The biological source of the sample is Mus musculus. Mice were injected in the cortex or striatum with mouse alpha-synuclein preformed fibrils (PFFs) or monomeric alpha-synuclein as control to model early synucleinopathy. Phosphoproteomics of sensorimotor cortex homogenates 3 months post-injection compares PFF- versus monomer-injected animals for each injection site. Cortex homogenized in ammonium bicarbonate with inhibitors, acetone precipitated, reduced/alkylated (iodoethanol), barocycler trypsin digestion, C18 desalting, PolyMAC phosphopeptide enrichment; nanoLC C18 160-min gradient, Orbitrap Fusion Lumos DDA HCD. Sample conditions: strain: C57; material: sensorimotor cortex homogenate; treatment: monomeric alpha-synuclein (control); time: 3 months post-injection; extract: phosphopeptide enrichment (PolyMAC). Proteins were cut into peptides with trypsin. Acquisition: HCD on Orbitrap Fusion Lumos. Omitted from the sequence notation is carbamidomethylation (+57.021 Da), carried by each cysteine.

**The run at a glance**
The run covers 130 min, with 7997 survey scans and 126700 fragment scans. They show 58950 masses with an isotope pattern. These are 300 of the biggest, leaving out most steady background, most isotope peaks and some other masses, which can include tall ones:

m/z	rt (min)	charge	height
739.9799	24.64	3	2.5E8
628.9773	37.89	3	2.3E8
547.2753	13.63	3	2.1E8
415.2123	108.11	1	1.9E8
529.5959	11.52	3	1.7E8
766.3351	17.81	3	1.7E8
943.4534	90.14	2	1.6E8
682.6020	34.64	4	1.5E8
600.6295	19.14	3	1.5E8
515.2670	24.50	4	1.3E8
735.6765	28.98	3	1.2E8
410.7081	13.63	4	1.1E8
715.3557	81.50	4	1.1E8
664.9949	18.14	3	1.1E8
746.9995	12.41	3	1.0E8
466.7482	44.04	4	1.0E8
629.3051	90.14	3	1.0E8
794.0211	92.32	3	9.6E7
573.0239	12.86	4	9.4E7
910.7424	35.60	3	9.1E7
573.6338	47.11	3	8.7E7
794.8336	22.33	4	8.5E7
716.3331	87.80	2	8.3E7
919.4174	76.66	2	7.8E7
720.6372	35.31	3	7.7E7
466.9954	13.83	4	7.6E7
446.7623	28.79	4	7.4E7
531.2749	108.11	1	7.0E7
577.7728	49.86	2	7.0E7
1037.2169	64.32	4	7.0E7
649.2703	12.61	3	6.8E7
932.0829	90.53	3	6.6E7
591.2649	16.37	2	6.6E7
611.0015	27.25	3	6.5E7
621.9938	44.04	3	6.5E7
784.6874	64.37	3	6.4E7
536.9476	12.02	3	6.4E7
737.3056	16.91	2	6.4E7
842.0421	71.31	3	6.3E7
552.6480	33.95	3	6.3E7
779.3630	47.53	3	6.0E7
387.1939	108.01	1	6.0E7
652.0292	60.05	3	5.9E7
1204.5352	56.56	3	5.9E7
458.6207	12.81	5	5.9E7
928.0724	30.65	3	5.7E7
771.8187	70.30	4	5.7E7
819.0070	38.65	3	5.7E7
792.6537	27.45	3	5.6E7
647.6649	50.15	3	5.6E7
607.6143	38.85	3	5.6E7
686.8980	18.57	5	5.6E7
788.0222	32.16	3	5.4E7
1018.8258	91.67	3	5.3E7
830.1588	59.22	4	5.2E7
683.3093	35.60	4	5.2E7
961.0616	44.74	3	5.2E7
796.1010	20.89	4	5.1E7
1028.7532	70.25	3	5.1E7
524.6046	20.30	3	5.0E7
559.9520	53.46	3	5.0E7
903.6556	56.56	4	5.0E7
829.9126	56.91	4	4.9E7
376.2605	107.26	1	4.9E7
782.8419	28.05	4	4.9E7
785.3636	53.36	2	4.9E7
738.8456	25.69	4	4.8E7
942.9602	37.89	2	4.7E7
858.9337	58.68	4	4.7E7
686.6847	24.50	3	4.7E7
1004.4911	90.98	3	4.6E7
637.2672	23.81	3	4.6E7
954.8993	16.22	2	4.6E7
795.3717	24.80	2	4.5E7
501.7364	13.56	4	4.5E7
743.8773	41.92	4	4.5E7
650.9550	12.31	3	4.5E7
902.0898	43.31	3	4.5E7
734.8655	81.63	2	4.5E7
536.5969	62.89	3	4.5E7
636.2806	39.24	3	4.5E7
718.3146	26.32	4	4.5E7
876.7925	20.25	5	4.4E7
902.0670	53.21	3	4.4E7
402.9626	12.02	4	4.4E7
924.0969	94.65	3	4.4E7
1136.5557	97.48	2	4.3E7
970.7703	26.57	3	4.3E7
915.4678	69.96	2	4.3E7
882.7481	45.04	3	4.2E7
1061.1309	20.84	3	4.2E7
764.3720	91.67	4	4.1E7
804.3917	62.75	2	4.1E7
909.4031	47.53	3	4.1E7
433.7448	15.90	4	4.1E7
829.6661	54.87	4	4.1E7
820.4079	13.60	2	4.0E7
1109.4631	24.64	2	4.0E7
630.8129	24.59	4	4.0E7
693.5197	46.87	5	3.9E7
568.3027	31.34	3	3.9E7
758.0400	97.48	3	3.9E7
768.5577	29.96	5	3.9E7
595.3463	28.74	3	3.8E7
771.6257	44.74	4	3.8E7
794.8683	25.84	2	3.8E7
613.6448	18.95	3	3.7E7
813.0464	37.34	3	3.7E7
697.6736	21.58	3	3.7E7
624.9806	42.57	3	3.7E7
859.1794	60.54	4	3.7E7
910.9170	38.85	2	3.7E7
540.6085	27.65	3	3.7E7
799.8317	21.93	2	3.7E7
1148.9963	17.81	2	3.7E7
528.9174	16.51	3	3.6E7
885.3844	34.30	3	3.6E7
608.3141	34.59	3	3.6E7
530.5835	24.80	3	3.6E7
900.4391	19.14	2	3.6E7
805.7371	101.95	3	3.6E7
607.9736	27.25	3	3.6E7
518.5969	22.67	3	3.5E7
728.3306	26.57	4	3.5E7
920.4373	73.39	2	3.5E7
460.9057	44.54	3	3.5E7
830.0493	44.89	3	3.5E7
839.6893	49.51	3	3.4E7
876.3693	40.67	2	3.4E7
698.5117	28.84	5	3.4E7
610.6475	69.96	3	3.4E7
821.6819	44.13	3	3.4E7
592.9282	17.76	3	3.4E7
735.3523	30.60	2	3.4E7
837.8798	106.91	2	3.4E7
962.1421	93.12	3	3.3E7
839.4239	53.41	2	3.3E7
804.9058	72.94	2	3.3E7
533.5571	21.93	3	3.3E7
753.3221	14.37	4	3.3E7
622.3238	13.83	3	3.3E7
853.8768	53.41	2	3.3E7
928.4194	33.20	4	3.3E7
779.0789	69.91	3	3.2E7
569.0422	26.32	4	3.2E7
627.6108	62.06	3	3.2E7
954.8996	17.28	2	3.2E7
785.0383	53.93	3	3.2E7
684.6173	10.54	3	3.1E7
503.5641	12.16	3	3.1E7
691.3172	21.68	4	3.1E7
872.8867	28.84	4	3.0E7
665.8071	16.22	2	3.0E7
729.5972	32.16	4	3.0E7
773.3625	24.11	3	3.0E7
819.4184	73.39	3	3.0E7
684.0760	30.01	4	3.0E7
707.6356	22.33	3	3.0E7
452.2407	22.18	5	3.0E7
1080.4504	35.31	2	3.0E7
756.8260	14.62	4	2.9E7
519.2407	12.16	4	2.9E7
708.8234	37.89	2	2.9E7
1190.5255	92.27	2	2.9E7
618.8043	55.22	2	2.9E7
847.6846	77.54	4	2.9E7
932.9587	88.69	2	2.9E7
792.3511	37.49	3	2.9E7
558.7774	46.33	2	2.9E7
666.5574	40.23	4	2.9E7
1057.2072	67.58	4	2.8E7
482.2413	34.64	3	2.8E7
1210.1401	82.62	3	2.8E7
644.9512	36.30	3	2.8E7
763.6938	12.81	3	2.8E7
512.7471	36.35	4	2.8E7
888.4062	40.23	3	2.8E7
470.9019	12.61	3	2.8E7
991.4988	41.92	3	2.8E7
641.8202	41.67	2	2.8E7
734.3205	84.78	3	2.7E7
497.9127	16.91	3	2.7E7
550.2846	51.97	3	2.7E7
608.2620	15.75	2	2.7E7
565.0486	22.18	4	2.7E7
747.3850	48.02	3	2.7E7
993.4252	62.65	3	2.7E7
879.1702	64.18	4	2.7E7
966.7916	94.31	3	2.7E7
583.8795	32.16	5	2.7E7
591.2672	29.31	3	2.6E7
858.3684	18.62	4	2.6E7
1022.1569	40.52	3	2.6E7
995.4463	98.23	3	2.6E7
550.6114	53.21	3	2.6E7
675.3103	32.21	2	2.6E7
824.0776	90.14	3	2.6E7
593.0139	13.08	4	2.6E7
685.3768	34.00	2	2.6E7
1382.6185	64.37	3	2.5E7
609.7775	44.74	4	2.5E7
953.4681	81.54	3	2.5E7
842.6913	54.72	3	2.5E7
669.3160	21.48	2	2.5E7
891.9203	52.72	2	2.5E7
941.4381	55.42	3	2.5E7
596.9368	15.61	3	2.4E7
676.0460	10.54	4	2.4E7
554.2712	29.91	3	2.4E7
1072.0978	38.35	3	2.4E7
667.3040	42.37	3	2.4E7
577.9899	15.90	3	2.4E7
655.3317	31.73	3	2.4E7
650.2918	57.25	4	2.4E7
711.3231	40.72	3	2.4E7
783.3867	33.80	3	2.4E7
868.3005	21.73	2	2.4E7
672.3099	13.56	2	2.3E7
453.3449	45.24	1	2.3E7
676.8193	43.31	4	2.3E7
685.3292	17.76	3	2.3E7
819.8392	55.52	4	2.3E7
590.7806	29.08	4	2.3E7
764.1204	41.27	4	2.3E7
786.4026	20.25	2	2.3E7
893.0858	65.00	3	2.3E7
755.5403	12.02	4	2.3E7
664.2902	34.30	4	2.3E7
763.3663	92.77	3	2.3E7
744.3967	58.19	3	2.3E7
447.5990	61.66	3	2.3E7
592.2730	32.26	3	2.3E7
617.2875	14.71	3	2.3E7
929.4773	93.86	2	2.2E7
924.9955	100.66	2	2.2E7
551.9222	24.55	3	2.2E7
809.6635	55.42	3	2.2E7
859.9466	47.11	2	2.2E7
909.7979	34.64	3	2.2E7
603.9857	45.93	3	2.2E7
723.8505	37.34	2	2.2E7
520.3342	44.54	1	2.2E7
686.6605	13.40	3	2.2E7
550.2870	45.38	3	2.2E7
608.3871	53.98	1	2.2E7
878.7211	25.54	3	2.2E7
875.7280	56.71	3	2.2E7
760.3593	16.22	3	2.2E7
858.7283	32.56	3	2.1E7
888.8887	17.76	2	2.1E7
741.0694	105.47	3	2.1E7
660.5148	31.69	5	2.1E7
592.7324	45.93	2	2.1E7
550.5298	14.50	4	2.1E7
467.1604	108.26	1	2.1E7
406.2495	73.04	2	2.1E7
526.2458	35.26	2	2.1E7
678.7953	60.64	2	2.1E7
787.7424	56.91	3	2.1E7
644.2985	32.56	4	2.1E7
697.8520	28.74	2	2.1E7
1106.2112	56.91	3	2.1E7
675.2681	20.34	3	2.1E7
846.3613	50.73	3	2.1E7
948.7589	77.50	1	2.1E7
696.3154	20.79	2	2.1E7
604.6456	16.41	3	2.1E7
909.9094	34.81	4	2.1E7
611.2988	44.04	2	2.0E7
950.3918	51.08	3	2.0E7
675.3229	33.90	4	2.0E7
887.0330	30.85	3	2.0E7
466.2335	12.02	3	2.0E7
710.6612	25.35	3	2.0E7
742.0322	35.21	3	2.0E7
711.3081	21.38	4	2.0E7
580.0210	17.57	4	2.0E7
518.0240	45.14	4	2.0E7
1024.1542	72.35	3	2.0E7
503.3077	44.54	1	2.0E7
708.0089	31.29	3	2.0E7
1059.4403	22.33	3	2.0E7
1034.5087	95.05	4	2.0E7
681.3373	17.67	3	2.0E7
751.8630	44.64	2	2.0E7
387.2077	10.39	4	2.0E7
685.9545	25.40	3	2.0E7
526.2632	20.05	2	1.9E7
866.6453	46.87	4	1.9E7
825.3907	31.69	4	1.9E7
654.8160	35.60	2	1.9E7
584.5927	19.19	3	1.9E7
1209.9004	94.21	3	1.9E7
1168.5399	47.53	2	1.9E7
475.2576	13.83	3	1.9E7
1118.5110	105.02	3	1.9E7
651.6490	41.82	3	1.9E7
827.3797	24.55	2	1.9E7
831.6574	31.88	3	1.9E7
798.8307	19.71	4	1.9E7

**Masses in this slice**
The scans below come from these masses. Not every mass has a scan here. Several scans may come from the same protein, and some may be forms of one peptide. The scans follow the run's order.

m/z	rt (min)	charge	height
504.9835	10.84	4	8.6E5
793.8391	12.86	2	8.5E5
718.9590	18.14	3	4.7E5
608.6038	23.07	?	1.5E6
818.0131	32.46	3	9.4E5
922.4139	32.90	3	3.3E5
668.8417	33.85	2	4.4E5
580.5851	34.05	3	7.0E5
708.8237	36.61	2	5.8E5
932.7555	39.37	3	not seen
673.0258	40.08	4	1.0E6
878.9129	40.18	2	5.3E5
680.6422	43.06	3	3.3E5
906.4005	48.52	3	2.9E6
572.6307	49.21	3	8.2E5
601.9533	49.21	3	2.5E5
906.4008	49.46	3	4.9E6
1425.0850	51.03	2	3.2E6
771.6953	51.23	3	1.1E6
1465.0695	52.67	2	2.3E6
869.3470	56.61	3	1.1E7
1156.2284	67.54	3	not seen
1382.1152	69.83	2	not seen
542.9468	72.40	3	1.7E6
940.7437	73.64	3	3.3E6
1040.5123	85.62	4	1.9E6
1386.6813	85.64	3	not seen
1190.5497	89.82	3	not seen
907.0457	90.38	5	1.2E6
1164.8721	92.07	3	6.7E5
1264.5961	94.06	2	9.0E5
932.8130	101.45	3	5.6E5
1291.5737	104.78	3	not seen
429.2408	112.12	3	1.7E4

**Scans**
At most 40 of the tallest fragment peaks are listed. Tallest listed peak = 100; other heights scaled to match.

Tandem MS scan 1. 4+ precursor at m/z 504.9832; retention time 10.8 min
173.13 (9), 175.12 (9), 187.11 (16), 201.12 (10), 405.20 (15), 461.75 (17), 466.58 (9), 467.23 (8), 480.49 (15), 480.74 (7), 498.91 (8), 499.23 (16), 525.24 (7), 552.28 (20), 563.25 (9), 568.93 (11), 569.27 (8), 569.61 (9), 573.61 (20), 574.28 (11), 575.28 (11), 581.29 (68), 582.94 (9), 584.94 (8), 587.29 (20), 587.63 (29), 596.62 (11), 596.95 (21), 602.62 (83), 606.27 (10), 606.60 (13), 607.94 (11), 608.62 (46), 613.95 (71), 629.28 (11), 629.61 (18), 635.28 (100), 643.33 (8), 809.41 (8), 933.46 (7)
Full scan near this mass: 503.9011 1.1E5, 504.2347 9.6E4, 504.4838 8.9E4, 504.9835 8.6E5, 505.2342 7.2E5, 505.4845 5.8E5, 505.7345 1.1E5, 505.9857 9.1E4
Candidate: ISENPRRS(ph)PTHEM(ox)NPR (0.85)
Interpreted peaks:
175.12 y1+
499.23 y8++
525.24 y12+++
563.25 y13+++
606.27 y14+++
635.28 y15+++
201.12 b2+
933.46 y8-CH4SO+
467.23 y8-CH4SO++
461.75 b8-H3PO4++
173.13 a2+
480.49 p-H3PO4++++
480.74 p-H3PO4++++ 13C
606.60 y14+++ 13C

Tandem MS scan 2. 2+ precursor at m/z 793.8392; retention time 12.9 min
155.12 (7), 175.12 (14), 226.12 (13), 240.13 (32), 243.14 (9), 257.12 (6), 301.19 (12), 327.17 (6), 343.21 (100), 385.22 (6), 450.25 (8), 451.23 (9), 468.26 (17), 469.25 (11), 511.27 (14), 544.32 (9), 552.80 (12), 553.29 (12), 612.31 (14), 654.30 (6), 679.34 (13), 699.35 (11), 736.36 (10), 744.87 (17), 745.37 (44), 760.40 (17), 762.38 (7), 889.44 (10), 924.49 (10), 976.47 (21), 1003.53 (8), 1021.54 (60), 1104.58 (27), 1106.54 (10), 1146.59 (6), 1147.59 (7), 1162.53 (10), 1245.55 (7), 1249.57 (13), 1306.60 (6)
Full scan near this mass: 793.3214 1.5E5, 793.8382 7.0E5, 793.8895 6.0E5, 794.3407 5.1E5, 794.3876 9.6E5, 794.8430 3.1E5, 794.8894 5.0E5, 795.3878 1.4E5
Candidate: S(ph)LGSGESESESRPGK (0.99)
Interpreted peaks:
301.19 y3+
544.32 y5+
760.40 y7+
889.44 y8+
976.47 y9+
1162.53 y11+
1249.57 y12+
1306.60 y13+
240.13 b3-H3PO4+
327.17 b4-H3PO4+

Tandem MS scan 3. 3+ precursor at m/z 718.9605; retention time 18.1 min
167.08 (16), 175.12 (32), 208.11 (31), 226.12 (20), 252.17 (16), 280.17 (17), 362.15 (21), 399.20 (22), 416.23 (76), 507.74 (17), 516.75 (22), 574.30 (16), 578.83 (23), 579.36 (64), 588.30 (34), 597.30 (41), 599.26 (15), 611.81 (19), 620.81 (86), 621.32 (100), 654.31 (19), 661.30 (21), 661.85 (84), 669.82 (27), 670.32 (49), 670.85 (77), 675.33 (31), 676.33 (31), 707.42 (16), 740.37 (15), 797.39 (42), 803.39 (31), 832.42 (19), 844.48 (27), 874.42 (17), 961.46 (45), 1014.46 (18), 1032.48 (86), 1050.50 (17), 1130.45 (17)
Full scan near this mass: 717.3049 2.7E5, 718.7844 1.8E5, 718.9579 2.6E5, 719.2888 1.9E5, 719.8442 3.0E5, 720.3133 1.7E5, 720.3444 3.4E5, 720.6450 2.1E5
Candidate: RYSGDS(ph)DSSASSAQSGPMGAR picked at isotope +1 (0.20) / RYSGDSDS(ph)SASSAQSGPMGAR picked at isotope +1 (0.20) / RY(ph)SGDSDSSASSAQSGPMGAR picked at isotope +1 (0.15) / RYS(ph)GDSDSSASSAQSGPMGAR picked at isotope +1 (0.15)
Interpreted peaks, assuming the first:
175.12 y1+
588.30 y6+
675.33 y7+
803.39 y8+
874.42 y9+
961.46 y10+
676.33 y7+ 13C

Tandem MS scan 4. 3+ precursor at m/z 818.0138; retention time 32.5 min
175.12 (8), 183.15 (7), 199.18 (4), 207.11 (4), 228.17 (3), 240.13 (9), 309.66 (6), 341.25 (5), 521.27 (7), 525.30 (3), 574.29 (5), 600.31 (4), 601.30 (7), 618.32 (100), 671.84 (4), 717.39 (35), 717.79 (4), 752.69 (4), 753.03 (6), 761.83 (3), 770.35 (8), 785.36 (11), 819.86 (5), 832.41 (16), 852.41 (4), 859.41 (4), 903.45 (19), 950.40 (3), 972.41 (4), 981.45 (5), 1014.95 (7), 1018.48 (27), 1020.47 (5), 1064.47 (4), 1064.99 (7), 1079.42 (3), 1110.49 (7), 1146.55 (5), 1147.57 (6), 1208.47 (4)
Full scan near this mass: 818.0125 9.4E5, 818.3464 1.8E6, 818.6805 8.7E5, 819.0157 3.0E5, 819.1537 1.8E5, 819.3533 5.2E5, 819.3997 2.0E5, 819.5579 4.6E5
Candidate: KVLS(ph)DS(ph)EEEEKDADVPGTSTR (0.99)
Interpreted peaks:
175.12 y1+
521.27 y5+
618.32 y6+
309.66 y6++
717.39 y7+
832.41 y8+
903.45 y9+
1018.48 y10+
228.17 b2+
341.25 b3+
600.31 y6-H2O+
601.30 y6-NH3+
525.30 b5-H3PO4+
1079.42 b9-H3PO4+
1208.47 b10-H3PO4+
785.36 p-H3PO4+++

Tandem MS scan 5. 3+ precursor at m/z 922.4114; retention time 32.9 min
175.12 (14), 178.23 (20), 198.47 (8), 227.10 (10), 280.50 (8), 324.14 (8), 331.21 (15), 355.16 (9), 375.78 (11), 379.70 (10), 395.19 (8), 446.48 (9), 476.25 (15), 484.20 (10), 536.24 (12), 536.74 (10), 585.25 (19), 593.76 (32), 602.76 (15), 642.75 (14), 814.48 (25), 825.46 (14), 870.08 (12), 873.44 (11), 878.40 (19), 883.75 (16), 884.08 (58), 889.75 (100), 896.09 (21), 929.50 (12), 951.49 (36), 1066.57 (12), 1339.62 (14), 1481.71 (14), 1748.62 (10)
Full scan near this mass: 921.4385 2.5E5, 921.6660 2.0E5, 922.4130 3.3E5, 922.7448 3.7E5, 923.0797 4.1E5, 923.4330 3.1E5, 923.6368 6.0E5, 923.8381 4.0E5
Candidate: RTGESARS(ph)EDDAASGEHDIQIEGVR (0.65) / RTGES(ph)ARSEDDAASGEHDIQIEGVR (0.15) / RT(ph)GESARSEDDAASGEHDIQIEGVR (0.10)
Interpreted peaks, assuming the first:
175.12 y1+
331.21 y3+
814.48 y7+
929.50 y8+
1066.57 y9+
379.70 b7++
642.75 b11++
536.24 b10-H3PO4++
593.76 b11-H3PO4++
889.75 p-H3PO4+++

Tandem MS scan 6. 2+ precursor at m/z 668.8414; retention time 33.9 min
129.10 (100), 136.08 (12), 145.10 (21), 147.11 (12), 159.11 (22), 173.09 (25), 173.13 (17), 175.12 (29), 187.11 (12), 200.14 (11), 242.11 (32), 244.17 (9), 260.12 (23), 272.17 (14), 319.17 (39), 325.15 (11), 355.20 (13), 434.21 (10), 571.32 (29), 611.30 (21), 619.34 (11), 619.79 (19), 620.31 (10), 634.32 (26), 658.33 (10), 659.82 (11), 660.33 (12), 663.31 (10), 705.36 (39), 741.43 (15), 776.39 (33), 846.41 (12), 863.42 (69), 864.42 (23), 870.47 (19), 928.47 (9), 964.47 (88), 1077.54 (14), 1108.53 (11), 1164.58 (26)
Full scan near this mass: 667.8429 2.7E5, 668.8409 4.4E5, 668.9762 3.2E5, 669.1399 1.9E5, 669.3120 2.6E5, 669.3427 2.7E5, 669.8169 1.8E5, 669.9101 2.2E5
Candidate: TASLTSAASIDGSR (0.99)
Interpreted peaks:
175.12 y1+
319.17 y3+
634.32 y6+
705.36 y7+
776.39 y8+
863.42 y9+
964.47 y10+
1164.58 y12+
173.09 b2+
260.12 b3+
242.11 b3-H2O+
355.20 b4-H2O+
145.10 a2+
660.33 p-NH3++

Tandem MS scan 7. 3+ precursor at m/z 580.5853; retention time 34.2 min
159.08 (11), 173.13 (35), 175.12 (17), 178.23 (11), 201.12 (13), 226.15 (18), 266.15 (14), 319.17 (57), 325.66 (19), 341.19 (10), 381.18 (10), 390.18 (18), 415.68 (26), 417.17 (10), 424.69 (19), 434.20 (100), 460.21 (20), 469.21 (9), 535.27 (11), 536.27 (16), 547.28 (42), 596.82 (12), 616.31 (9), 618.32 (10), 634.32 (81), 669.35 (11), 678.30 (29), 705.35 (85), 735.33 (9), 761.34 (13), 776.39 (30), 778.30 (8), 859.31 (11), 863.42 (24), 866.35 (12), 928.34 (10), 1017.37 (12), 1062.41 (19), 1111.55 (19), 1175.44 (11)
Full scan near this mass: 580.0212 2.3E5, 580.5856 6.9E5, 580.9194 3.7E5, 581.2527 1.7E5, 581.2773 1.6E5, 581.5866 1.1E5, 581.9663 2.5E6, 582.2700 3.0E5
Candidate: S(ph)RTAS(ph)LTSAASIDGSR (0.50) / SRT(ph)AS(ph)LTSAASIDGSR (0.25) / S(ph)RT(ph)ASLTSAASIDGSR (0.20)
Interpreted peaks, assuming the first:
175.12 y1+
319.17 y3+
434.20 y4+
547.28 y5+
634.32 y6+
705.35 y7+
776.39 y8+
863.42 y9+
417.17 y4-NH3+
616.31 y6-H2O+
678.30 b6-H3PO4+
859.31 b7-H2O+
390.18 b7-H3PO4++
469.21 b9-H3PO4++
1175.44 b11-H2O+
159.08 internal-SA
173.13 internal-SI-CO
201.12 internal-SI

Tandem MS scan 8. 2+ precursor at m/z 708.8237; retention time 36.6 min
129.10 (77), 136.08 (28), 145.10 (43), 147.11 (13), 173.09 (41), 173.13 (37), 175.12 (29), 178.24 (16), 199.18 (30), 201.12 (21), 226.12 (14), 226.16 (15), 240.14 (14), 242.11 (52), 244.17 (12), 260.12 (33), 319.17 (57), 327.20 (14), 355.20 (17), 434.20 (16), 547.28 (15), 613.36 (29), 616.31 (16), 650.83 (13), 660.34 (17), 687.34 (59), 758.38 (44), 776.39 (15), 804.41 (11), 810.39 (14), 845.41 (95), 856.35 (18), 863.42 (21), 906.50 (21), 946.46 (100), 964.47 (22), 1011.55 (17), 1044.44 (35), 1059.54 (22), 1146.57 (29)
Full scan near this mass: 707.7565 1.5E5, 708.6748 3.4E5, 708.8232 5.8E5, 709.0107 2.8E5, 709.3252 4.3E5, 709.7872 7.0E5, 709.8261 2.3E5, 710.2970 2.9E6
Relative to scan 6, this peptide measures about 79.96 Da heavier. Shared peaks include scan 6's b2+, b3+, y1+ and y3+. Shifted by that mass: that scan's y8+ to 856.35, y10+ to 1044.44.
Candidate: TASLTSAAS(ph)IDGSR (0.99)
Interpreted peaks:
175.12 y1+
319.17 y3+
434.20 y4+
547.28 y5+
856.35 y8+
1044.44 y10+
173.09 b2+
260.12 b3+
616.31 y6-H3PO4+
687.34 y7-H3PO4+
758.38 y8-H3PO4+
845.41 y9-H3PO4+
946.46 y10-H3PO4+
1059.54 y11-H3PO4+
1146.57 y12-H3PO4+
242.11 b3-H2O+
355.20 b4-H2O+
145.10 a2+
173.13 internal-SL-CO
201.12 internal-SL

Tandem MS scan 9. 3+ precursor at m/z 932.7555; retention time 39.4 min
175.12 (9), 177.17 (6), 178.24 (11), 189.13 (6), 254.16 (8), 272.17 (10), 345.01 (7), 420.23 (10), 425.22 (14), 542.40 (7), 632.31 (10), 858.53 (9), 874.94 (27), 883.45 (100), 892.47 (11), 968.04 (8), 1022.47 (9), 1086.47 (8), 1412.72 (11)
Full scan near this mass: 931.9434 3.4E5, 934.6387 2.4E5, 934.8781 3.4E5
Candidate: unknown

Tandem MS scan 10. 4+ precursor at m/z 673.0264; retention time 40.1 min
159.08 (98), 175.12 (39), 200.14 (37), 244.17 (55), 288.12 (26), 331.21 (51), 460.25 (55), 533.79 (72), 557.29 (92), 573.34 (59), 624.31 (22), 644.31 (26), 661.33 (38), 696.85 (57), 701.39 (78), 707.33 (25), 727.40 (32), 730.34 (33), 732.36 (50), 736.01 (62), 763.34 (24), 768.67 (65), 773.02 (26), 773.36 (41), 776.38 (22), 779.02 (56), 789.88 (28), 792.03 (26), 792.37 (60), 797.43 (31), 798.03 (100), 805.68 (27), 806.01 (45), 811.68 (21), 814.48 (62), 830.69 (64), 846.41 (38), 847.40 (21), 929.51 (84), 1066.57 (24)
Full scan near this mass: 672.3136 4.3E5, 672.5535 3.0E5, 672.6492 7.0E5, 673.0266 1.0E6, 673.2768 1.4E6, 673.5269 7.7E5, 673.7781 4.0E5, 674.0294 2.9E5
Candidate: TGES(ph)ARSEDDAAS(ph)GEHDIQIEGVR (0.50) / TGESARS(ph)EDDAAS(ph)GEHDIQIEGVR (0.45)
Interpreted peaks, assuming the first:
175.12 y1+
331.21 y3+
460.25 y4+
573.34 y5+
701.39 y6+
814.48 y7+
929.51 y8+
1066.57 y9+
533.79 y9++
159.08 b2+
288.12 b3+
661.33 y12-H3PO4++
696.85 y13-H3PO4++
732.36 y14-H3PO4++
789.88 y15-H3PO4++
847.40 y16-H3PO4++

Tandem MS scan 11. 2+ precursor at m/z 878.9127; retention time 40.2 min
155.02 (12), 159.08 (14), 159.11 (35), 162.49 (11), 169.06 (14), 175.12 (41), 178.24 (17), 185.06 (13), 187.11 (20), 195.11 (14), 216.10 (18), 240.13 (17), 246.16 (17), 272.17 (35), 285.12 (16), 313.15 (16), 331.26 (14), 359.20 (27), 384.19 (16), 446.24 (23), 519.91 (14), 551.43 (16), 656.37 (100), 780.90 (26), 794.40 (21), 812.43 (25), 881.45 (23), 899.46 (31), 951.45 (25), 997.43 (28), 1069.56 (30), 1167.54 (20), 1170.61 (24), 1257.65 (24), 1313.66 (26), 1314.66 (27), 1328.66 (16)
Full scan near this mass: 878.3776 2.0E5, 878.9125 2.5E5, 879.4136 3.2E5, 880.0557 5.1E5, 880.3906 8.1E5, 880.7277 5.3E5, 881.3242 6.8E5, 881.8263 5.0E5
Candidate: SVSGASTGLSSS(ph)PLSSPR (0.85) / SVSGASTGLSS(ph)SPLSSPR (0.05)
Interpreted peaks, assuming the first:
175.12 y1+
272.17 y2+
359.20 y3+
446.24 y4+
656.37 y6+
997.43 y9+
1167.54 y11+
187.11 b2+
812.43 y8-H3PO4+
899.46 y9-H3PO4+
1069.56 y11-H3PO4+
1170.61 y12-H3PO4+
1257.65 y13-H3PO4+
313.15 b4-H2O+
384.19 b5-H2O+
159.11 a2+
159.08 internal-AS
216.10 internal-SGA

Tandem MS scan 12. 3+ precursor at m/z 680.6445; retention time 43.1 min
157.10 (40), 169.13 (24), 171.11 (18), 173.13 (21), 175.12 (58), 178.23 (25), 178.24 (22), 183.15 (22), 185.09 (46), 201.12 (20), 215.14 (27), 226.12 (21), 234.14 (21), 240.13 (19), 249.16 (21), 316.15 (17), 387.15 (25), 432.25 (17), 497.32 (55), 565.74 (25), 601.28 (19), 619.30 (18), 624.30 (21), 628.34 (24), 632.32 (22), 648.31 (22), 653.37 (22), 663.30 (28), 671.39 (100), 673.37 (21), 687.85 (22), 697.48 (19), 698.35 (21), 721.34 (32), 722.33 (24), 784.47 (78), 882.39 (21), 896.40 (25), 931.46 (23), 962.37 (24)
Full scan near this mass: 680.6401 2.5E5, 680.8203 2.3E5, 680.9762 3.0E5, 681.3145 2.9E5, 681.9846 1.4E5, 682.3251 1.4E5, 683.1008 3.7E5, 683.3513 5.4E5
Candidate: SPSDLS(ph)PES(ph)PVLSSPPKR (0.80)
Interpreted peaks:
175.12 y1+
497.32 y4+
249.16 y4++
671.39 y6+
784.47 y7+
185.09 b2+
387.15 b4+
653.37 y6-H2O+
962.37 b9-H3PO4+
157.10 a2+
173.13 internal-LS-CO
201.12 internal-LS

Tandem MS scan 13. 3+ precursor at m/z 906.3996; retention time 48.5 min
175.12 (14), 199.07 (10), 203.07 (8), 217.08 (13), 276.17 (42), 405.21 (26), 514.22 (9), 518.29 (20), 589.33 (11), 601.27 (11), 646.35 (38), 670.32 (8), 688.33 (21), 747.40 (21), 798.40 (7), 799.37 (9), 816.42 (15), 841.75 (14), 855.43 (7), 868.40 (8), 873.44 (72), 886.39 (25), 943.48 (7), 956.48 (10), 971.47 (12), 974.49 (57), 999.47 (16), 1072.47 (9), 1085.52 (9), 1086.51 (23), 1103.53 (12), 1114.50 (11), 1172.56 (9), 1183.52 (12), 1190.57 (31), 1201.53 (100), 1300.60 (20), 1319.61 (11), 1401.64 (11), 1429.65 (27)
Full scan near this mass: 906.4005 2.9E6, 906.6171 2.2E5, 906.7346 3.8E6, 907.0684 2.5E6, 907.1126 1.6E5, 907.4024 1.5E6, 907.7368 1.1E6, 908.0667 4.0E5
Candidate: SDISERPSVDDVESETGS(ph)TGALETR (0.98)
Interpreted peaks:
175.12 y1+
276.17 y2+
405.21 y3+
518.29 y4+
589.33 y5+
646.35 y6+
747.40 y7+
1072.47 y10+
203.07 b2+
688.33 b6+
1086.51 b10+
1201.53 b11+
601.27 b11++
1300.60 b12+
1429.65 b13+
816.42 y8-H3PO4+
873.44 y9-H3PO4+
974.49 y10-H3PO4+
1103.53 y11-H3PO4+
1190.57 y12-H3PO4+
1319.61 y13-H3PO4+
514.22 b5-H2O+
670.32 b6-H2O+
1183.52 b11-H2O+
1401.64 a13+
199.07 internal-SE-H2O
217.08 internal-SE

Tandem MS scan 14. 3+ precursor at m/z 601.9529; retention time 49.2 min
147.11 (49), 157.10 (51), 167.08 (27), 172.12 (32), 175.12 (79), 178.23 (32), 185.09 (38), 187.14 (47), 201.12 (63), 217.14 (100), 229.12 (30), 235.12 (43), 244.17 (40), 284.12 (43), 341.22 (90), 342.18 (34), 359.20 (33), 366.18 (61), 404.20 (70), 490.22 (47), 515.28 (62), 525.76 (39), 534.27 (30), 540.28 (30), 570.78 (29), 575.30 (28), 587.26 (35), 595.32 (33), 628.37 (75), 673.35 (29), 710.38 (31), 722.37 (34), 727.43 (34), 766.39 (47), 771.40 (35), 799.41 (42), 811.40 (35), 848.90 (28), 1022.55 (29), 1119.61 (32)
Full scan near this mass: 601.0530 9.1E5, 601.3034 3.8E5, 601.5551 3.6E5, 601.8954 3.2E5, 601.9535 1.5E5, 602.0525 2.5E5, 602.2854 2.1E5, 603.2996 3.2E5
Candidate: SPSDLSPES(ph)PVLSSPPK (0.90) / SPSDLS(ph)PESPVLSSPPK (0.05)
Interpreted peaks, assuming the first:
147.11 y1+
244.17 y2+
341.22 y3+
515.28 y5+
628.37 y6+
727.43 y7+
185.09 b2+
587.26 b6+
1022.55 y10-H3PO4+
1119.61 y11-H3PO4+
167.08 b2-H2O+
157.10 a2+

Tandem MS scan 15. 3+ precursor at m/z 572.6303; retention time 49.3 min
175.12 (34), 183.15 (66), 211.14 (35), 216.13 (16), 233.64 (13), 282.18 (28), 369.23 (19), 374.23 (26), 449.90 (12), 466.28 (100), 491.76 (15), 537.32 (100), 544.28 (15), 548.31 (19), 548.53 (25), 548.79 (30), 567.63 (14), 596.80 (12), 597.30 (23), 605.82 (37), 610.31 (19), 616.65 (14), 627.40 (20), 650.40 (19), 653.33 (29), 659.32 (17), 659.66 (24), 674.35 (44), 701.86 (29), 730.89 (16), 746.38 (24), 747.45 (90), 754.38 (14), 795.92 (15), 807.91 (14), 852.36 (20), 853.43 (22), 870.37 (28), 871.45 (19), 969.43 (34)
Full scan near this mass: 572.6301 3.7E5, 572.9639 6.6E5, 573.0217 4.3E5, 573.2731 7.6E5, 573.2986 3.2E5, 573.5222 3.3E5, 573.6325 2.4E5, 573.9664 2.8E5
Candidate: KTSS(ph)LDSAVPIAPPPR (0.35) / KTS(ph)SLDSAVPIAPPPR (0.30) / KT(ph)SSLDSAVPIAPPPR (0.20) / KTSSLDS(ph)AVPIAPPPR (0.05)
Interpreted peaks, assuming the first:
175.12 y1+
369.23 y3+
466.28 y4+
233.64 y4++
537.32 y5+
650.40 y6+
747.45 y7+
374.23 y7++
870.37 b8+
969.43 b9+
852.36 b8-H2O+
871.45 b9-H3PO4+
183.15 internal-PI-CO
211.14 internal-PI
282.18 internal-PIA

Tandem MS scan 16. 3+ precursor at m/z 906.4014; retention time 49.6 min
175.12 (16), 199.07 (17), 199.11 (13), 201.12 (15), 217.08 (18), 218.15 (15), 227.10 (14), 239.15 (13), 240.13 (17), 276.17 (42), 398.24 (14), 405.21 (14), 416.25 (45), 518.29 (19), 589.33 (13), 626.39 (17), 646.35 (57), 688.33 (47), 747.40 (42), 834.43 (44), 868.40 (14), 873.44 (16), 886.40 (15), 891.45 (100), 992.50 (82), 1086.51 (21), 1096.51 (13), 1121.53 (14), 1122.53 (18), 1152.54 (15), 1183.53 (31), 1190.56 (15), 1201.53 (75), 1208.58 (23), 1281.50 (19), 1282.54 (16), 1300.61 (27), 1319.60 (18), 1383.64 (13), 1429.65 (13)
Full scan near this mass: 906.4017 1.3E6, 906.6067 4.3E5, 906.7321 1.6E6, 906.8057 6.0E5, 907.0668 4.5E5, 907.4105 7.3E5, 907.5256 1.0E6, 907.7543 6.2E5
Same precursor as scan 13. A modification may sit on another residue here, which would move the fragments between the two sites. Shared peaks include that scan's b13+, y1+, y2+, y3+, y4+, y5+, y6+ and y7+.
Candidate: SDISERPSVDDVES(ph)ETGSTGALETR (0.85) / SDISERPS(ph)VDDVESETGSTGALETR (0.15)
Interpreted peaks, assuming the first:
175.12 y1+
276.17 y2+
405.21 y3+
518.29 y4+
589.33 y5+
646.35 y6+
747.40 y7+
834.43 y8+
891.45 y9+
992.50 y10+
1121.53 y11+
688.33 b6+
1086.51 b10+
1201.53 b11+
1300.61 b12+
1429.65 b13+
873.44 y9-H2O+
1190.56 y12-H3PO4+
1319.60 y13-H3PO4+
1152.54 y22-H3PO4++
1183.53 b11-H2O+
199.07 internal-SE-H2O
201.12 internal-IS
217.08 internal-SE
1122.53 y11+ 13C

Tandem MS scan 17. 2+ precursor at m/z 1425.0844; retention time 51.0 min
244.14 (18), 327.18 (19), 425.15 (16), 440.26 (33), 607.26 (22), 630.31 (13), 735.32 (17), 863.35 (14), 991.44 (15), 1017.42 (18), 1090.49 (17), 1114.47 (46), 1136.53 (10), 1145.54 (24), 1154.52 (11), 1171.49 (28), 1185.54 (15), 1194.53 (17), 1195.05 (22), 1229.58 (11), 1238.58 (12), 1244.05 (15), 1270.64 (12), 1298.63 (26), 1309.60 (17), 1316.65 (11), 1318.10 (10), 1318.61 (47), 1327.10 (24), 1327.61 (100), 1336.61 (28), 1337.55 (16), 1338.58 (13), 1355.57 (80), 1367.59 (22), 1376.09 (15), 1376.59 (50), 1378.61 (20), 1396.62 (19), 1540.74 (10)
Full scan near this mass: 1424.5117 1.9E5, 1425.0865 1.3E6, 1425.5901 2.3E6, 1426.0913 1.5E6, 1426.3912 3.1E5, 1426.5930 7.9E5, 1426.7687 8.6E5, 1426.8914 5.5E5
Candidate: S(ph)RTLS(ph)QSSESGTLPSGPPGHTMEVSC (0.55) / SRT(ph)LS(ph)QSSESGTLPSGPPGHTMEVSC (0.15)
Interpreted peaks, assuming the first:
863.35 y7+
1017.42 y9+
1114.47 y10+
1171.49 y11+
1355.57 y13+
425.15 b3+
1337.55 y13-H2O+
327.18 b3-H3PO4+
440.26 b4-H3PO4+
607.26 b5-H3PO4+
735.32 b6-H3PO4+
1396.62 b13-H3PO4+
1376.09 p-H3PO4++

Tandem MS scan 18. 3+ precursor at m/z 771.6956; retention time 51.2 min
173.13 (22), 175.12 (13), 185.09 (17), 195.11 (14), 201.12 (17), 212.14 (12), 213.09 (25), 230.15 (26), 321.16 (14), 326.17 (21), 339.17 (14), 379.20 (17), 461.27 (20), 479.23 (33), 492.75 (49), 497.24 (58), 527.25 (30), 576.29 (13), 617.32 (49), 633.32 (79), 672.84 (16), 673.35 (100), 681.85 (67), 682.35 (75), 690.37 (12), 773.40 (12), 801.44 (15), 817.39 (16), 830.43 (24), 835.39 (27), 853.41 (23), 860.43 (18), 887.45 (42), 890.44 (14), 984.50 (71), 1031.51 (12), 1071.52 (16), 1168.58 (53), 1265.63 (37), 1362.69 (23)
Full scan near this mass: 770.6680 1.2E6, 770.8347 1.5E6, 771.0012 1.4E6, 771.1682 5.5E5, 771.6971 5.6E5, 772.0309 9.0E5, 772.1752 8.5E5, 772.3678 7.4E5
Candidate: AS(ph)PTGTPGTTPPPSPGGGVGGAAWR (0.50) / ASPTGT(ph)PGTTPPPSPGGGVGGAAWR (0.35) / ASPT(ph)GTPGTTPPPSPGGGVGGAAWR (0.05)
Interpreted peaks, assuming the first:
175.12 y1+
617.32 y6+
773.40 y8+
830.43 y9+
887.45 y10+
984.50 y11+
492.75 y11++
1071.52 y12+
1168.58 y13+
1265.63 y14+
633.32 y14++
1362.69 y15+
681.85 y15++
672.84 y15-H2O++
339.17 b4-H3PO4+
497.24 b6-H3PO4+
853.41 b10-H3PO4+
185.09 internal-PS
195.11 internal-PP
379.20 internal-PPPS
682.35 y15++ 13C

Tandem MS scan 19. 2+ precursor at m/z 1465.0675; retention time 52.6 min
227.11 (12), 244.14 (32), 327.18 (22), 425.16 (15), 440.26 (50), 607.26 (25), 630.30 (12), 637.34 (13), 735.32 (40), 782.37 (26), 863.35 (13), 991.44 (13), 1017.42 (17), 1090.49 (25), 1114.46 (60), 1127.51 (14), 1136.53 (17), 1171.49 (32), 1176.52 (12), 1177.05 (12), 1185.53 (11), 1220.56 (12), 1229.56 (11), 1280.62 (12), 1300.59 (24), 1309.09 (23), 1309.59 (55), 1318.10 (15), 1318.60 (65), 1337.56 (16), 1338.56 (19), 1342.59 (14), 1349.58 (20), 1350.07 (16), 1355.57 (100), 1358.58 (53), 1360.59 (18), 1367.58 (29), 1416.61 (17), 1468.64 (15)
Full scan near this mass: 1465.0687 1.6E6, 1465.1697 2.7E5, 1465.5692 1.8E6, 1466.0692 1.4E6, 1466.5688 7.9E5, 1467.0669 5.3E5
Candidate: S(ph)RTLS(ph)QSSESGT(ph)LPSGPPGHTMEVSC (0.20) / SRT(ph)LS(ph)QSSESGT(ph)LPSGPPGHTMEVSC (0.15) / S(ph)RTLS(ph)QSS(ph)ESGTLPSGPPGHTMEVSC (0.10) / S(ph)RTLS(ph)QSSES(ph)GTLPSGPPGHTMEVSC (0.10)
Interpreted peaks, assuming the first:
863.35 y7+
1017.42 y9+
1114.46 y10+
1171.49 y11+
1355.57 y13+
1468.64 y14+
425.16 b3+
1337.56 y13-H2O+
327.18 b3-H3PO4+
440.26 b4-H3PO4+
607.26 b5-H3PO4+
735.32 b6-H3PO4+
1338.56 y13-H2O+ 13C

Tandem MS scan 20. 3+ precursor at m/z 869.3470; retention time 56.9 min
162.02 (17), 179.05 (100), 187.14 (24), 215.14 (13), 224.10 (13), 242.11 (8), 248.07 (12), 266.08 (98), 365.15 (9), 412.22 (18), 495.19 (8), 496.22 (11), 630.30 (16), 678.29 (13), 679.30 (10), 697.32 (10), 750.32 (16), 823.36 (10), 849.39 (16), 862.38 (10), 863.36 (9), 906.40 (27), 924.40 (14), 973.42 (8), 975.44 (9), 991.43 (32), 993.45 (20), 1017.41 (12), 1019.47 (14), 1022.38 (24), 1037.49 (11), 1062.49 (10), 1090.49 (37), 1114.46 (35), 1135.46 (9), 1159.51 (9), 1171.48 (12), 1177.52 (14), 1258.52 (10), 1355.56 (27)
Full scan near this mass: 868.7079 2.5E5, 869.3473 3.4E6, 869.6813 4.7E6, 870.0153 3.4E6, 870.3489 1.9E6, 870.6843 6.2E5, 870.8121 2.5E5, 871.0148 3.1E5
Candidate: TLS(ph)QSSES(ph)GTLPSGPPGHTMEVSC (0.15) / TLS(ph)QSS(ph)ESGTLPSGPPGHTMEVSC (0.15) / TLS(ph)QS(ph)SESGTLPSGPPGHTMEVSC (0.10) / TLS(ph)QSSESGT(ph)LPSGPPGHTMEVSC (0.10)
Interpreted peaks, assuming the first:
179.05 y1+
266.08 y2+
365.15 y3+
1017.41 y9+
1114.46 y10+
1171.48 y11+
1258.52 y12+
1355.56 y13+
678.29 y13++
215.14 b2+
248.07 y2-H2O+
412.22 b4-H3PO4+
187.14 a2+
224.10 internal-PSG-H2O
242.11 internal-PSG

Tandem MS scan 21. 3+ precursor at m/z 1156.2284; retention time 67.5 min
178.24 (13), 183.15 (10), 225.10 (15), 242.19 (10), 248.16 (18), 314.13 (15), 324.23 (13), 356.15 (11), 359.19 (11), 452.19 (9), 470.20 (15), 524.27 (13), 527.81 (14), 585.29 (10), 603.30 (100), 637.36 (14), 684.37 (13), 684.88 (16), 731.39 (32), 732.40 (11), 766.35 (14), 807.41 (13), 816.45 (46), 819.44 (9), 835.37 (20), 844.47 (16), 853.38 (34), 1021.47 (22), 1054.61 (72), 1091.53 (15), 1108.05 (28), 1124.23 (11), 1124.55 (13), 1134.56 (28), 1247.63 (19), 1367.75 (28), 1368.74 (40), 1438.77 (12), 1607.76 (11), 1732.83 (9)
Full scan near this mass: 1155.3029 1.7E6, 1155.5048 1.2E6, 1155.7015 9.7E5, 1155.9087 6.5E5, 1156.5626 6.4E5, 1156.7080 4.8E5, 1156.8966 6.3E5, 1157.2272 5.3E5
Candidate: HSGTSPQASPALLTEEGS(ph)PTAPTDPILKPEETK (0.75) / HSGTSPQASPALLTEEGSPT(ph)APTDPILKPEETK (0.05) / HSGTSPQASPALLT(ph)EEGSPTAPTDPILKPEETK (0.05)
Interpreted peaks, assuming the first:
248.16 y2+
603.30 y5+
731.39 y6+
844.47 y7+
1054.61 y9+
527.81 y9++
1367.75 y12+
684.37 y12++
1438.77 y13+
225.10 b2+
470.20 b5+
766.35 b8+
853.38 b9+
1021.47 b11+
1134.56 b12+
1247.63 b13+
359.19 y3-H2O+
585.29 y5-H2O+
452.19 b5-H2O+
835.37 b9-H2O+
1732.83 b18-H3PO4+
242.19 internal-LK
314.13 internal-PTD
324.23 internal-PIL
356.15 internal-PEE
524.27 internal-PTDPI
637.36 internal-PTDPIL
684.88 y12++ 13C

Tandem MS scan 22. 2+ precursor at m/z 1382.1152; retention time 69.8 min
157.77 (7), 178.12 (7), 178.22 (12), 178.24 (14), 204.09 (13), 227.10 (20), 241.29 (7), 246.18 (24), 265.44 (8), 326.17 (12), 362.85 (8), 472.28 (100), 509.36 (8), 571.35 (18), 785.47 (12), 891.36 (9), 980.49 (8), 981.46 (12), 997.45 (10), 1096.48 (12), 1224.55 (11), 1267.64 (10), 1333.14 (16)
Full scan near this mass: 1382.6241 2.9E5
Candidate: AEALSSLHGDDQDS(ph)EDEVLTVPEVK (0.85)
Interpreted peaks:
246.18 y2+
472.28 y4+
571.35 y5+
785.47 y7+
981.46 b10+
1096.48 b11+
1224.55 b12+
997.45 y18-H3PO4++
891.36 b17-H3PO4++
1333.14 p-H3PO4++
227.10 internal-PE
326.17 internal-VPE

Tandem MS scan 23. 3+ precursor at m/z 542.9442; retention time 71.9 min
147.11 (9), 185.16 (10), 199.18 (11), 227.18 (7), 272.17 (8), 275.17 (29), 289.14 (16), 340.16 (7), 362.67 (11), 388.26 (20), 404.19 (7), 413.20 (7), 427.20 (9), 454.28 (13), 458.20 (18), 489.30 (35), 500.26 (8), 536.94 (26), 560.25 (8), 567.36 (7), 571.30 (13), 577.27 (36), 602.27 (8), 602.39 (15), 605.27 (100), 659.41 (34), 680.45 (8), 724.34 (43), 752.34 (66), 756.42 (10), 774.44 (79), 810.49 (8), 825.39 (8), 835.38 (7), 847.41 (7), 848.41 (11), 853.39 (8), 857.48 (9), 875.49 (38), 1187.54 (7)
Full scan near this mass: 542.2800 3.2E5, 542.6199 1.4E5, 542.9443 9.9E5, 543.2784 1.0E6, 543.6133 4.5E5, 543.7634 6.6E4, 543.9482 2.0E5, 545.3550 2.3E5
Candidate: AY(ph)PLNLTLKEEQK (0.90)
Interpreted peaks:
147.11 y1+
275.17 y2+
774.44 y6+
875.49 y7+
752.34 b6+
853.39 b7+
756.42 y6-H2O+
857.48 y7-H2O+
835.38 b7-H2O+
724.34 a6+
825.39 a7+
536.94 p-H2O+++

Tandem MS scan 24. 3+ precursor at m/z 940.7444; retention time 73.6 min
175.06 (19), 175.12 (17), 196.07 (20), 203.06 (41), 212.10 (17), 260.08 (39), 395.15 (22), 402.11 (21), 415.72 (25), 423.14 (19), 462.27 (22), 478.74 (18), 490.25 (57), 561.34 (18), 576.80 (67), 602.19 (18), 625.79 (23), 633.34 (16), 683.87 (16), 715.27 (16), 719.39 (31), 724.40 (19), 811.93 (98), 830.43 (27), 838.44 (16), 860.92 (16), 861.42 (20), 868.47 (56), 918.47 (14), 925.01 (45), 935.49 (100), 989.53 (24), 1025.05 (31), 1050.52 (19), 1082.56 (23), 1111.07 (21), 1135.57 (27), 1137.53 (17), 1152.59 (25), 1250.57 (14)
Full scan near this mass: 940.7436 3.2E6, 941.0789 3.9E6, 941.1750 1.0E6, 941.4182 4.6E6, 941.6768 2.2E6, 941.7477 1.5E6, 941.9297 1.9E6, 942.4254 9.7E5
Candidate: SS(ph)SCGDAELLGQATLPVGS(ph)PSRPMSR (0.45) / SSS(ph)CGDAELLGQATLPVGS(ph)PSRPMSR (0.25) / S(ph)SSCGDAELLGQATLPVGS(ph)PSRPMSR (0.25)
Interpreted peaks, assuming the first:
175.12 y1+
490.25 y4+
830.43 y7+
415.72 y7++
1250.57 y11+
625.79 y11++
860.92 y16++
478.74 y9-H3PO4++
1152.59 y11-H3PO4+
576.80 y11-H3PO4++
633.34 y12-H3PO4++
683.87 y13-H3PO4++
719.39 y14-H3PO4++
811.93 y16-H3PO4++
868.47 y17-H3PO4++
925.01 y18-H3PO4++
989.53 y19-H3PO4++
1025.05 y20-H3PO4++
1082.56 y21-H3PO4++
1111.07 y22-H3PO4++
861.42 y16++ 13C

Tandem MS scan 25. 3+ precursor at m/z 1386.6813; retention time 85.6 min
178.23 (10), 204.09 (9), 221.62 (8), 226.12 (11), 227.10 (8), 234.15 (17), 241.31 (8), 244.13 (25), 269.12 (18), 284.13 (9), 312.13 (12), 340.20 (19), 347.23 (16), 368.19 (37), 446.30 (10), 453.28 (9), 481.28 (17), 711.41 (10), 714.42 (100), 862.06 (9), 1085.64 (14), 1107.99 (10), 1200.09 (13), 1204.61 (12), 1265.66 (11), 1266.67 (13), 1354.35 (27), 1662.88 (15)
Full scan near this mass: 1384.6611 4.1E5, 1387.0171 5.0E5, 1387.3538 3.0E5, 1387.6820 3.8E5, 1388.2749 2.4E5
Candidate: AATITGTLSRIS(ph)LNDDEEEKGTNPEGLSYSTLPGNVISK (0.25) / AATITGTLS(ph)RISLNDDEEEKGTNPEGLSYSTLPGNVISK (0.10) / AATITGTLSRISLNDDEEEKGT(ph)NPEGLSYSTLPGNVISK (0.10) / AATITGT(ph)LSRISLNDDEEEKGTNPEGLSYSTLPGNVISK (0.05)
Interpreted peaks, assuming the first:
234.15 y2+
347.23 y3+
446.30 y4+
714.42 y7+
1265.66 y12+
244.13 b3+
1085.64 b11+
226.12 b3-H2O+
711.41 b8-H2O+
1200.09 b23-H3PO4++
227.10 internal-PE
269.12 internal-PGN
284.13 internal-PEG
368.19 internal-PGNV
481.28 internal-PGNVI
1266.67 y12+ 13C

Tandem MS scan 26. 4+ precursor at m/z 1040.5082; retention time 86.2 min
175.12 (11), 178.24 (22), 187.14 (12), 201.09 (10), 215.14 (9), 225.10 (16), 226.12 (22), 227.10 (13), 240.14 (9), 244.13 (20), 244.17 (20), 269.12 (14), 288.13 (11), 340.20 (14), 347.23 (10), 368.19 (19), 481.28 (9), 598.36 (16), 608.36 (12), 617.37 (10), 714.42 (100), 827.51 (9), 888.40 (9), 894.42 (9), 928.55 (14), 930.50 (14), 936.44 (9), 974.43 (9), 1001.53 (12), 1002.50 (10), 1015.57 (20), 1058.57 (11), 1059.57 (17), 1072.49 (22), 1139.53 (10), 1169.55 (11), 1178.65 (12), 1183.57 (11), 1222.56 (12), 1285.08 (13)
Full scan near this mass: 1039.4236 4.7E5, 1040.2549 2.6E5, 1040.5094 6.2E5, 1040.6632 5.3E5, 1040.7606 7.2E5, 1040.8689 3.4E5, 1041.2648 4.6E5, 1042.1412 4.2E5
Candidate: AATITGTLSRIS(ph)LNDDEEEKGTNPEGLSYSTLPGNVISK picked at isotope +1 (0.10) / AATITGTLS(ph)RISLNDDEEEKGTNPEGLSYSTLPGNVISK picked at isotope +1 (0.10) / AATITGTLSRISLNDDEEEKGT(ph)NPEGLSYSTLPGNVISK picked at isotope +1 (0.05) / AATITGT(ph)LSRISLNDDEEEKGTNPEGLSYSTLPGNVISK picked at isotope +1 (0.05)
Interpreted peaks, assuming the first:
347.23 y3+
617.37 y6+
714.42 y7+
827.51 y8+
928.55 y9+
1015.57 y10+
1178.65 y11+
244.13 b3+
215.14 y4-NH3++
226.12 b3-H2O+
269.12 internal-PGN
368.19 internal-PGNV
481.28 internal-PGNVI

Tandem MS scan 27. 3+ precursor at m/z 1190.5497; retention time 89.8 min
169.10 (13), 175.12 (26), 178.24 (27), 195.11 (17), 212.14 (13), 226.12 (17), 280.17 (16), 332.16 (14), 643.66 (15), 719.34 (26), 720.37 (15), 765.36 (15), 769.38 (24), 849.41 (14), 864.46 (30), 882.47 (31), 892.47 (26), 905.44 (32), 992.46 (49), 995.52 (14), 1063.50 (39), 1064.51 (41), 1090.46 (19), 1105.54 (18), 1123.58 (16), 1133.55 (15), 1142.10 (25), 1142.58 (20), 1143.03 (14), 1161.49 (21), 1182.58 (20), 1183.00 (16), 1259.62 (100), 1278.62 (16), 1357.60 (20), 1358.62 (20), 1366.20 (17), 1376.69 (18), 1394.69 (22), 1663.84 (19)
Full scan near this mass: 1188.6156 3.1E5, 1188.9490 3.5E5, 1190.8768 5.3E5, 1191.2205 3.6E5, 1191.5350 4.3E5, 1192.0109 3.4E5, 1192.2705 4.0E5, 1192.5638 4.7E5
Candidate: GSSLSIHSLPSGPSSPFSTEEQPVASWAQS(ph)FER (0.90)
Interpreted peaks:
175.12 y1+
226.12 y3++
1161.49 y9+
1357.60 y11+
769.38 b8+
882.47 b9+
1123.58 b12+
1394.69 b15+
719.34 y6-H3PO4+
905.44 y7-H3PO4+
992.46 y8-H3PO4+
1063.50 y9-H3PO4+
1259.62 y11-H3PO4+
864.46 b9-H2O+
1105.54 b12-H2O+
1376.69 b15-H2O+
332.16 internal-SPF
1064.51 y9-H3PO4+ 13C

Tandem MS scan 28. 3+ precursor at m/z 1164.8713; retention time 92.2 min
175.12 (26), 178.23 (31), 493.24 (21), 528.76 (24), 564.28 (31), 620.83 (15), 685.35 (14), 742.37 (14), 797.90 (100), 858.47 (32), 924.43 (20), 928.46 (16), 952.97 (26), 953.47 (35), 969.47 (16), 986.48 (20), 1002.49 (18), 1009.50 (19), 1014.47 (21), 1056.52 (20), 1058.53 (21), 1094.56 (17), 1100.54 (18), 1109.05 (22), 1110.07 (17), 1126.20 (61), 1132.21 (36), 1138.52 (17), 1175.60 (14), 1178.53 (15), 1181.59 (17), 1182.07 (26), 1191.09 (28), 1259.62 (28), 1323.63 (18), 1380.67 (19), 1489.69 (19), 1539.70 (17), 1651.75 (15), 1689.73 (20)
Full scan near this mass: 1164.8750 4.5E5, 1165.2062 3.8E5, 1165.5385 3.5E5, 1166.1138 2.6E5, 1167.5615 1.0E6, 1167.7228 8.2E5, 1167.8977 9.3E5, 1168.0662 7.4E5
Candidate: DSLGDFIEHYAQLGPSS(ph)PEQLAAGAEEGGGPRR picked at isotope +1 (0.80) / DSLGDFIEHYAQLGPS(ph)SPEQLAAGAEEGGGPRR picked at isotope +1 (0.10)
Interpreted peaks, assuming the first:
175.12 y1+
928.46 y9+
493.24 y10++
1056.52 y11+
528.76 y11++
564.28 y12++
620.83 y13++
797.90 y16++
1126.20 y32+++
1489.69 b13+
952.97 y20-H3PO4++
1009.50 y21-H3PO4++
1109.05 y23-H3PO4++
1323.63 y26-H3PO4++
953.47 y20-H3PO4++ 13C

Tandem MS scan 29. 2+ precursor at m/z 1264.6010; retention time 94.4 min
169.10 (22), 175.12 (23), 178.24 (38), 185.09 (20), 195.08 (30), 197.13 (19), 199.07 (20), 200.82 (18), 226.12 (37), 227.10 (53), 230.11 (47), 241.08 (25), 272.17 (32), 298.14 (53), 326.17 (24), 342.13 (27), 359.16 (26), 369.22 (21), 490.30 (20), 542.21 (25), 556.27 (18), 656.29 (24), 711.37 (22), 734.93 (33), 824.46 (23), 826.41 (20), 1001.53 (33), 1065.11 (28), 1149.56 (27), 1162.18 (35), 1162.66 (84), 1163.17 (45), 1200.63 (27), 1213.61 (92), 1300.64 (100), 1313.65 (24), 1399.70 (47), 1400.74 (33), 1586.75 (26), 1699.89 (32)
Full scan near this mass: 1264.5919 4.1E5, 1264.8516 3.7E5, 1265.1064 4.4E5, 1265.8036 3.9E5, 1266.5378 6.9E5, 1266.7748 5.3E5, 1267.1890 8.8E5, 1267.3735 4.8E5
Candidate: none found

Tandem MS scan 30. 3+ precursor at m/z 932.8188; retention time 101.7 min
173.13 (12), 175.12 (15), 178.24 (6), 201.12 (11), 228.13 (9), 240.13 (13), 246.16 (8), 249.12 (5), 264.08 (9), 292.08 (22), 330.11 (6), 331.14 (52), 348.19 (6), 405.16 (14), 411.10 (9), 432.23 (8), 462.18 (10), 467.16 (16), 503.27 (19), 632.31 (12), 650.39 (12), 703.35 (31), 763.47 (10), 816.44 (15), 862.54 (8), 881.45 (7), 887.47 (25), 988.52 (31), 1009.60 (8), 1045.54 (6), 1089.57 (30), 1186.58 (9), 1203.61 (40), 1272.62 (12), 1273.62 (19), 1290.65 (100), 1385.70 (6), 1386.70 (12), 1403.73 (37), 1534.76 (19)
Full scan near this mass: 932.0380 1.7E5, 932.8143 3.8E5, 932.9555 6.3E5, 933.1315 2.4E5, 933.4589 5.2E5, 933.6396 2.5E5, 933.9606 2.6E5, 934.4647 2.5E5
Candidate: SIFT(ph)PVSSKELDESSVFVLGAVLYK picked at isotope +1 (0.40) / SIFTPVSSKELDESS(ph)VFVLGAVLYK picked at isotope +1 (0.15) / SIFTPVSSKELDES(ph)SVFVLGAVLYK picked at isotope +1 (0.10) / SIFTPVS(ph)SKELDESSVFVLGAVLYK picked at isotope +1 (0.10)
Interpreted peaks, assuming the first:
650.39 y6+
763.47 y7+
862.54 y8+
1009.60 y9+
201.12 b2+
348.19 b3+
173.13 a2+

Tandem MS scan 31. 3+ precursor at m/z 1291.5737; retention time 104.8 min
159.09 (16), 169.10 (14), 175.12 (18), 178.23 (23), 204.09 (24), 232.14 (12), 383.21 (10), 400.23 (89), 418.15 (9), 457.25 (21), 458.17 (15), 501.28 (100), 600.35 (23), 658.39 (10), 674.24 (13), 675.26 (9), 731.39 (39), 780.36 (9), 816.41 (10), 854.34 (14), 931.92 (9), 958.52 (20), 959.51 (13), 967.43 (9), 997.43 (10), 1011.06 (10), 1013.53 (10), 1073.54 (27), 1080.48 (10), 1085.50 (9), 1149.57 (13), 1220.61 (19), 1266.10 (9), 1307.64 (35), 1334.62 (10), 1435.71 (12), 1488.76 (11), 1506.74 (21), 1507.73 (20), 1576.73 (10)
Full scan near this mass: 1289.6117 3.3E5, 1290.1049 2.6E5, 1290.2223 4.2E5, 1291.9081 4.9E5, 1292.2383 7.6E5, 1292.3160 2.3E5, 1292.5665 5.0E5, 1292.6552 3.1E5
Candidate: TDIPACEES(ph)PTPTLEEVCAWAQSFDNLMVTPAGR (0.60) / TDIPACEESPT(ph)PTLEEVCAWAQSFDNLMVTPAGR (0.15) / T(ph)DIPACEESPTPTLEEVCAWAQSFDNLMVTPAGR (0.10)
Interpreted peaks, assuming the first:
175.12 y1+
232.14 y2+
400.23 y4+
501.28 y5+
600.35 y6+
731.39 y7+
958.52 y9+
1073.54 y10+
1220.61 y11+
1307.64 y12+
1435.71 y13+
1506.74 y14+
383.21 y4-NH3+
169.10 internal-PA
418.15 internal-CAW
458.17 internal-PACE
159.09 W immonium

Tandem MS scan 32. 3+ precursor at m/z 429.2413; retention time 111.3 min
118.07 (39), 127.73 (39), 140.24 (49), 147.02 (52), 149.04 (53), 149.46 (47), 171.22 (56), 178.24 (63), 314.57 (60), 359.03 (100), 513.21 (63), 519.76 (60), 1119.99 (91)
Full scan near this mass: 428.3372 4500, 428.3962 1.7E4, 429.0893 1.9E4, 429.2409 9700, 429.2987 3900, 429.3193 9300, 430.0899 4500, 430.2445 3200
Candidate: no peptide assigned

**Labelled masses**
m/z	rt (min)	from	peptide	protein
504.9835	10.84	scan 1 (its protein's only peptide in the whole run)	ISENPRRS(ph)PTHEM(ox)NPR	Opalin (rests on one peptide)
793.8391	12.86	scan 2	S(ph)LGSGESESESRPGK	Rgs14
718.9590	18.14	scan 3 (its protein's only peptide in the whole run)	RYSGDS(ph)DSSASSAQSGPMGAR picked at isotope +1 (only a guess)	Gas2l1, if the peptide is right (rests on one peptide)
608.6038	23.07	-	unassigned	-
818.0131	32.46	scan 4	KVLS(ph)DS(ph)EEEEKDADVPGTSTR	Phip
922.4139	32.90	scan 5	RTGESARS(ph)EDDAASGEHDIQIEGVR (site uncertain)	Svop
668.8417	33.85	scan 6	TASLTSAASIDGSR	Ndrg2
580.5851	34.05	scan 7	S(ph)RTAS(ph)LTSAASIDGSR (site uncertain)	Ndrg2
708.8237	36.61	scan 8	TASLTSAAS(ph)IDGSR	Ndrg2
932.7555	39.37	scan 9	unassigned	-
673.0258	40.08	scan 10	TGES(ph)ARSEDDAAS(ph)GEHDIQIEGVR (site uncertain)	Svop
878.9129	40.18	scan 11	SVSGASTGLSSS(ph)PLSSPR (site uncertain)	Brsk1
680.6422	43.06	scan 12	SPSDLS(ph)PES(ph)PVLSSPPKR (uncertain)	Stmn3, if the peptide is right
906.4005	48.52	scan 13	SDISERPSVDDVESETGS(ph)TGALETR	C2cd2l
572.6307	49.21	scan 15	KTSS(ph)LDSAVPIAPPPR (site uncertain)	Sh3rf1
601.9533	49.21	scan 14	SPSDLSPES(ph)PVLSSPPK (site uncertain)	Stmn3
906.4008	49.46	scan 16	SDISERPSVDDVES(ph)ETGSTGALETR (site uncertain)	C2cd2l
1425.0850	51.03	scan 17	S(ph)RTLS(ph)QSSESGTLPSGPPGHTMEVSC (uncertain)	Ndrg2, if the peptide is right
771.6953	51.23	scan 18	AS(ph)PTGTPGTTPPPSPGGGVGGAAWR (site uncertain)	Brsk1
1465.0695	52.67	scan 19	S(ph)RTLS(ph)QSSESGT(ph)LPSGPPGHTMEVSC (only a guess)	Ndrg2, if the peptide is right
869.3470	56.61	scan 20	TLS(ph)QSSES(ph)GTLPSGPPGHTMEVSC (only a guess)	Ndrg2, if the peptide is right
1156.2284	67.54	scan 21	HSGTSPQASPALLTEEGS(ph)PTAPTDPILKPEETK (site uncertain)	Lmtk2
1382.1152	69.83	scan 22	AEALSSLHGDDQDS(ph)EDEVLTVPEVK	Igf2r
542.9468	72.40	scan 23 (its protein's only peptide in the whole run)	AY(ph)PLNLTLKEEQK	Pogk (rests on one peptide)
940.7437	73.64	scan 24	SS(ph)SCGDAELLGQATLPVGS(ph)PSRPMSR (site uncertain)	C2cd2l
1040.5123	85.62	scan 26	AATITGTLSRIS(ph)LNDDEEEKGTNPEGLSYSTLPGNVISK picked at isotope +1 (only a guess)	Adgrb3, if the peptide is right
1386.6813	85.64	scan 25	AATITGTLSRIS(ph)LNDDEEEKGTNPEGLSYSTLPGNVISK (only a guess)	Adgrb3, if the peptide is right
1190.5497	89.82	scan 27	GSSLSIHSLPSGPSSPFSTEEQPVASWAQS(ph)FER	Rgs14
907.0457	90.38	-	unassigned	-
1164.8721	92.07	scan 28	DSLGDFIEHYAQLGPSS(ph)PEQLAAGAEEGGGPRR picked at isotope +1 (site uncertain)	Purb
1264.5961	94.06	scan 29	unassigned	-
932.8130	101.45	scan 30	SIFT(ph)PVSSKELDESSVFVLGAVLYK picked at isotope +1 (only a guess)	Adgrb3, if the peptide is right
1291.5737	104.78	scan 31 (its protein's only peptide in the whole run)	TDIPACEES(ph)PTPTLEEVCAWAQSFDNLMVTPAGR (site uncertain)	Rgs20 (rests on one peptide)
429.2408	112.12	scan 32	unassigned	-

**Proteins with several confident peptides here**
- Scans 2 and 27: 2 peptides of Regulator of G-protein signaling 14 (Rgs14, P97492). These scans cover residues 38-70 and 289-303 of its 547 residues.
- Scans 5 and 10: 2 peptides of Synaptic vesicle 2-related protein (Svop, Q8BFT9). These scans cover residues 18-42 of its 548 residues.
- Scans 6, 7 and 8: 2 peptides of Protein NDRG2 (Ndrg2, Q9QYG0). These scans cover residues 328-343 of its 371 residues. Scans 17, 19 and 20 may belong here too.
- Scans 11 and 18: 2 peptides of Serine/threonine-protein kinase BRSK1 (Brsk1, Q5RJI5). These scans cover residues 432-449 and 526-550 of its 778 residues.
- Scans 13, 16 and 24: 2 peptides of Phospholipid transfer protein C2CD2L (C2cd2l, Q80X80). These scans cover residues 356-381 and 606-630 of its 706 residues.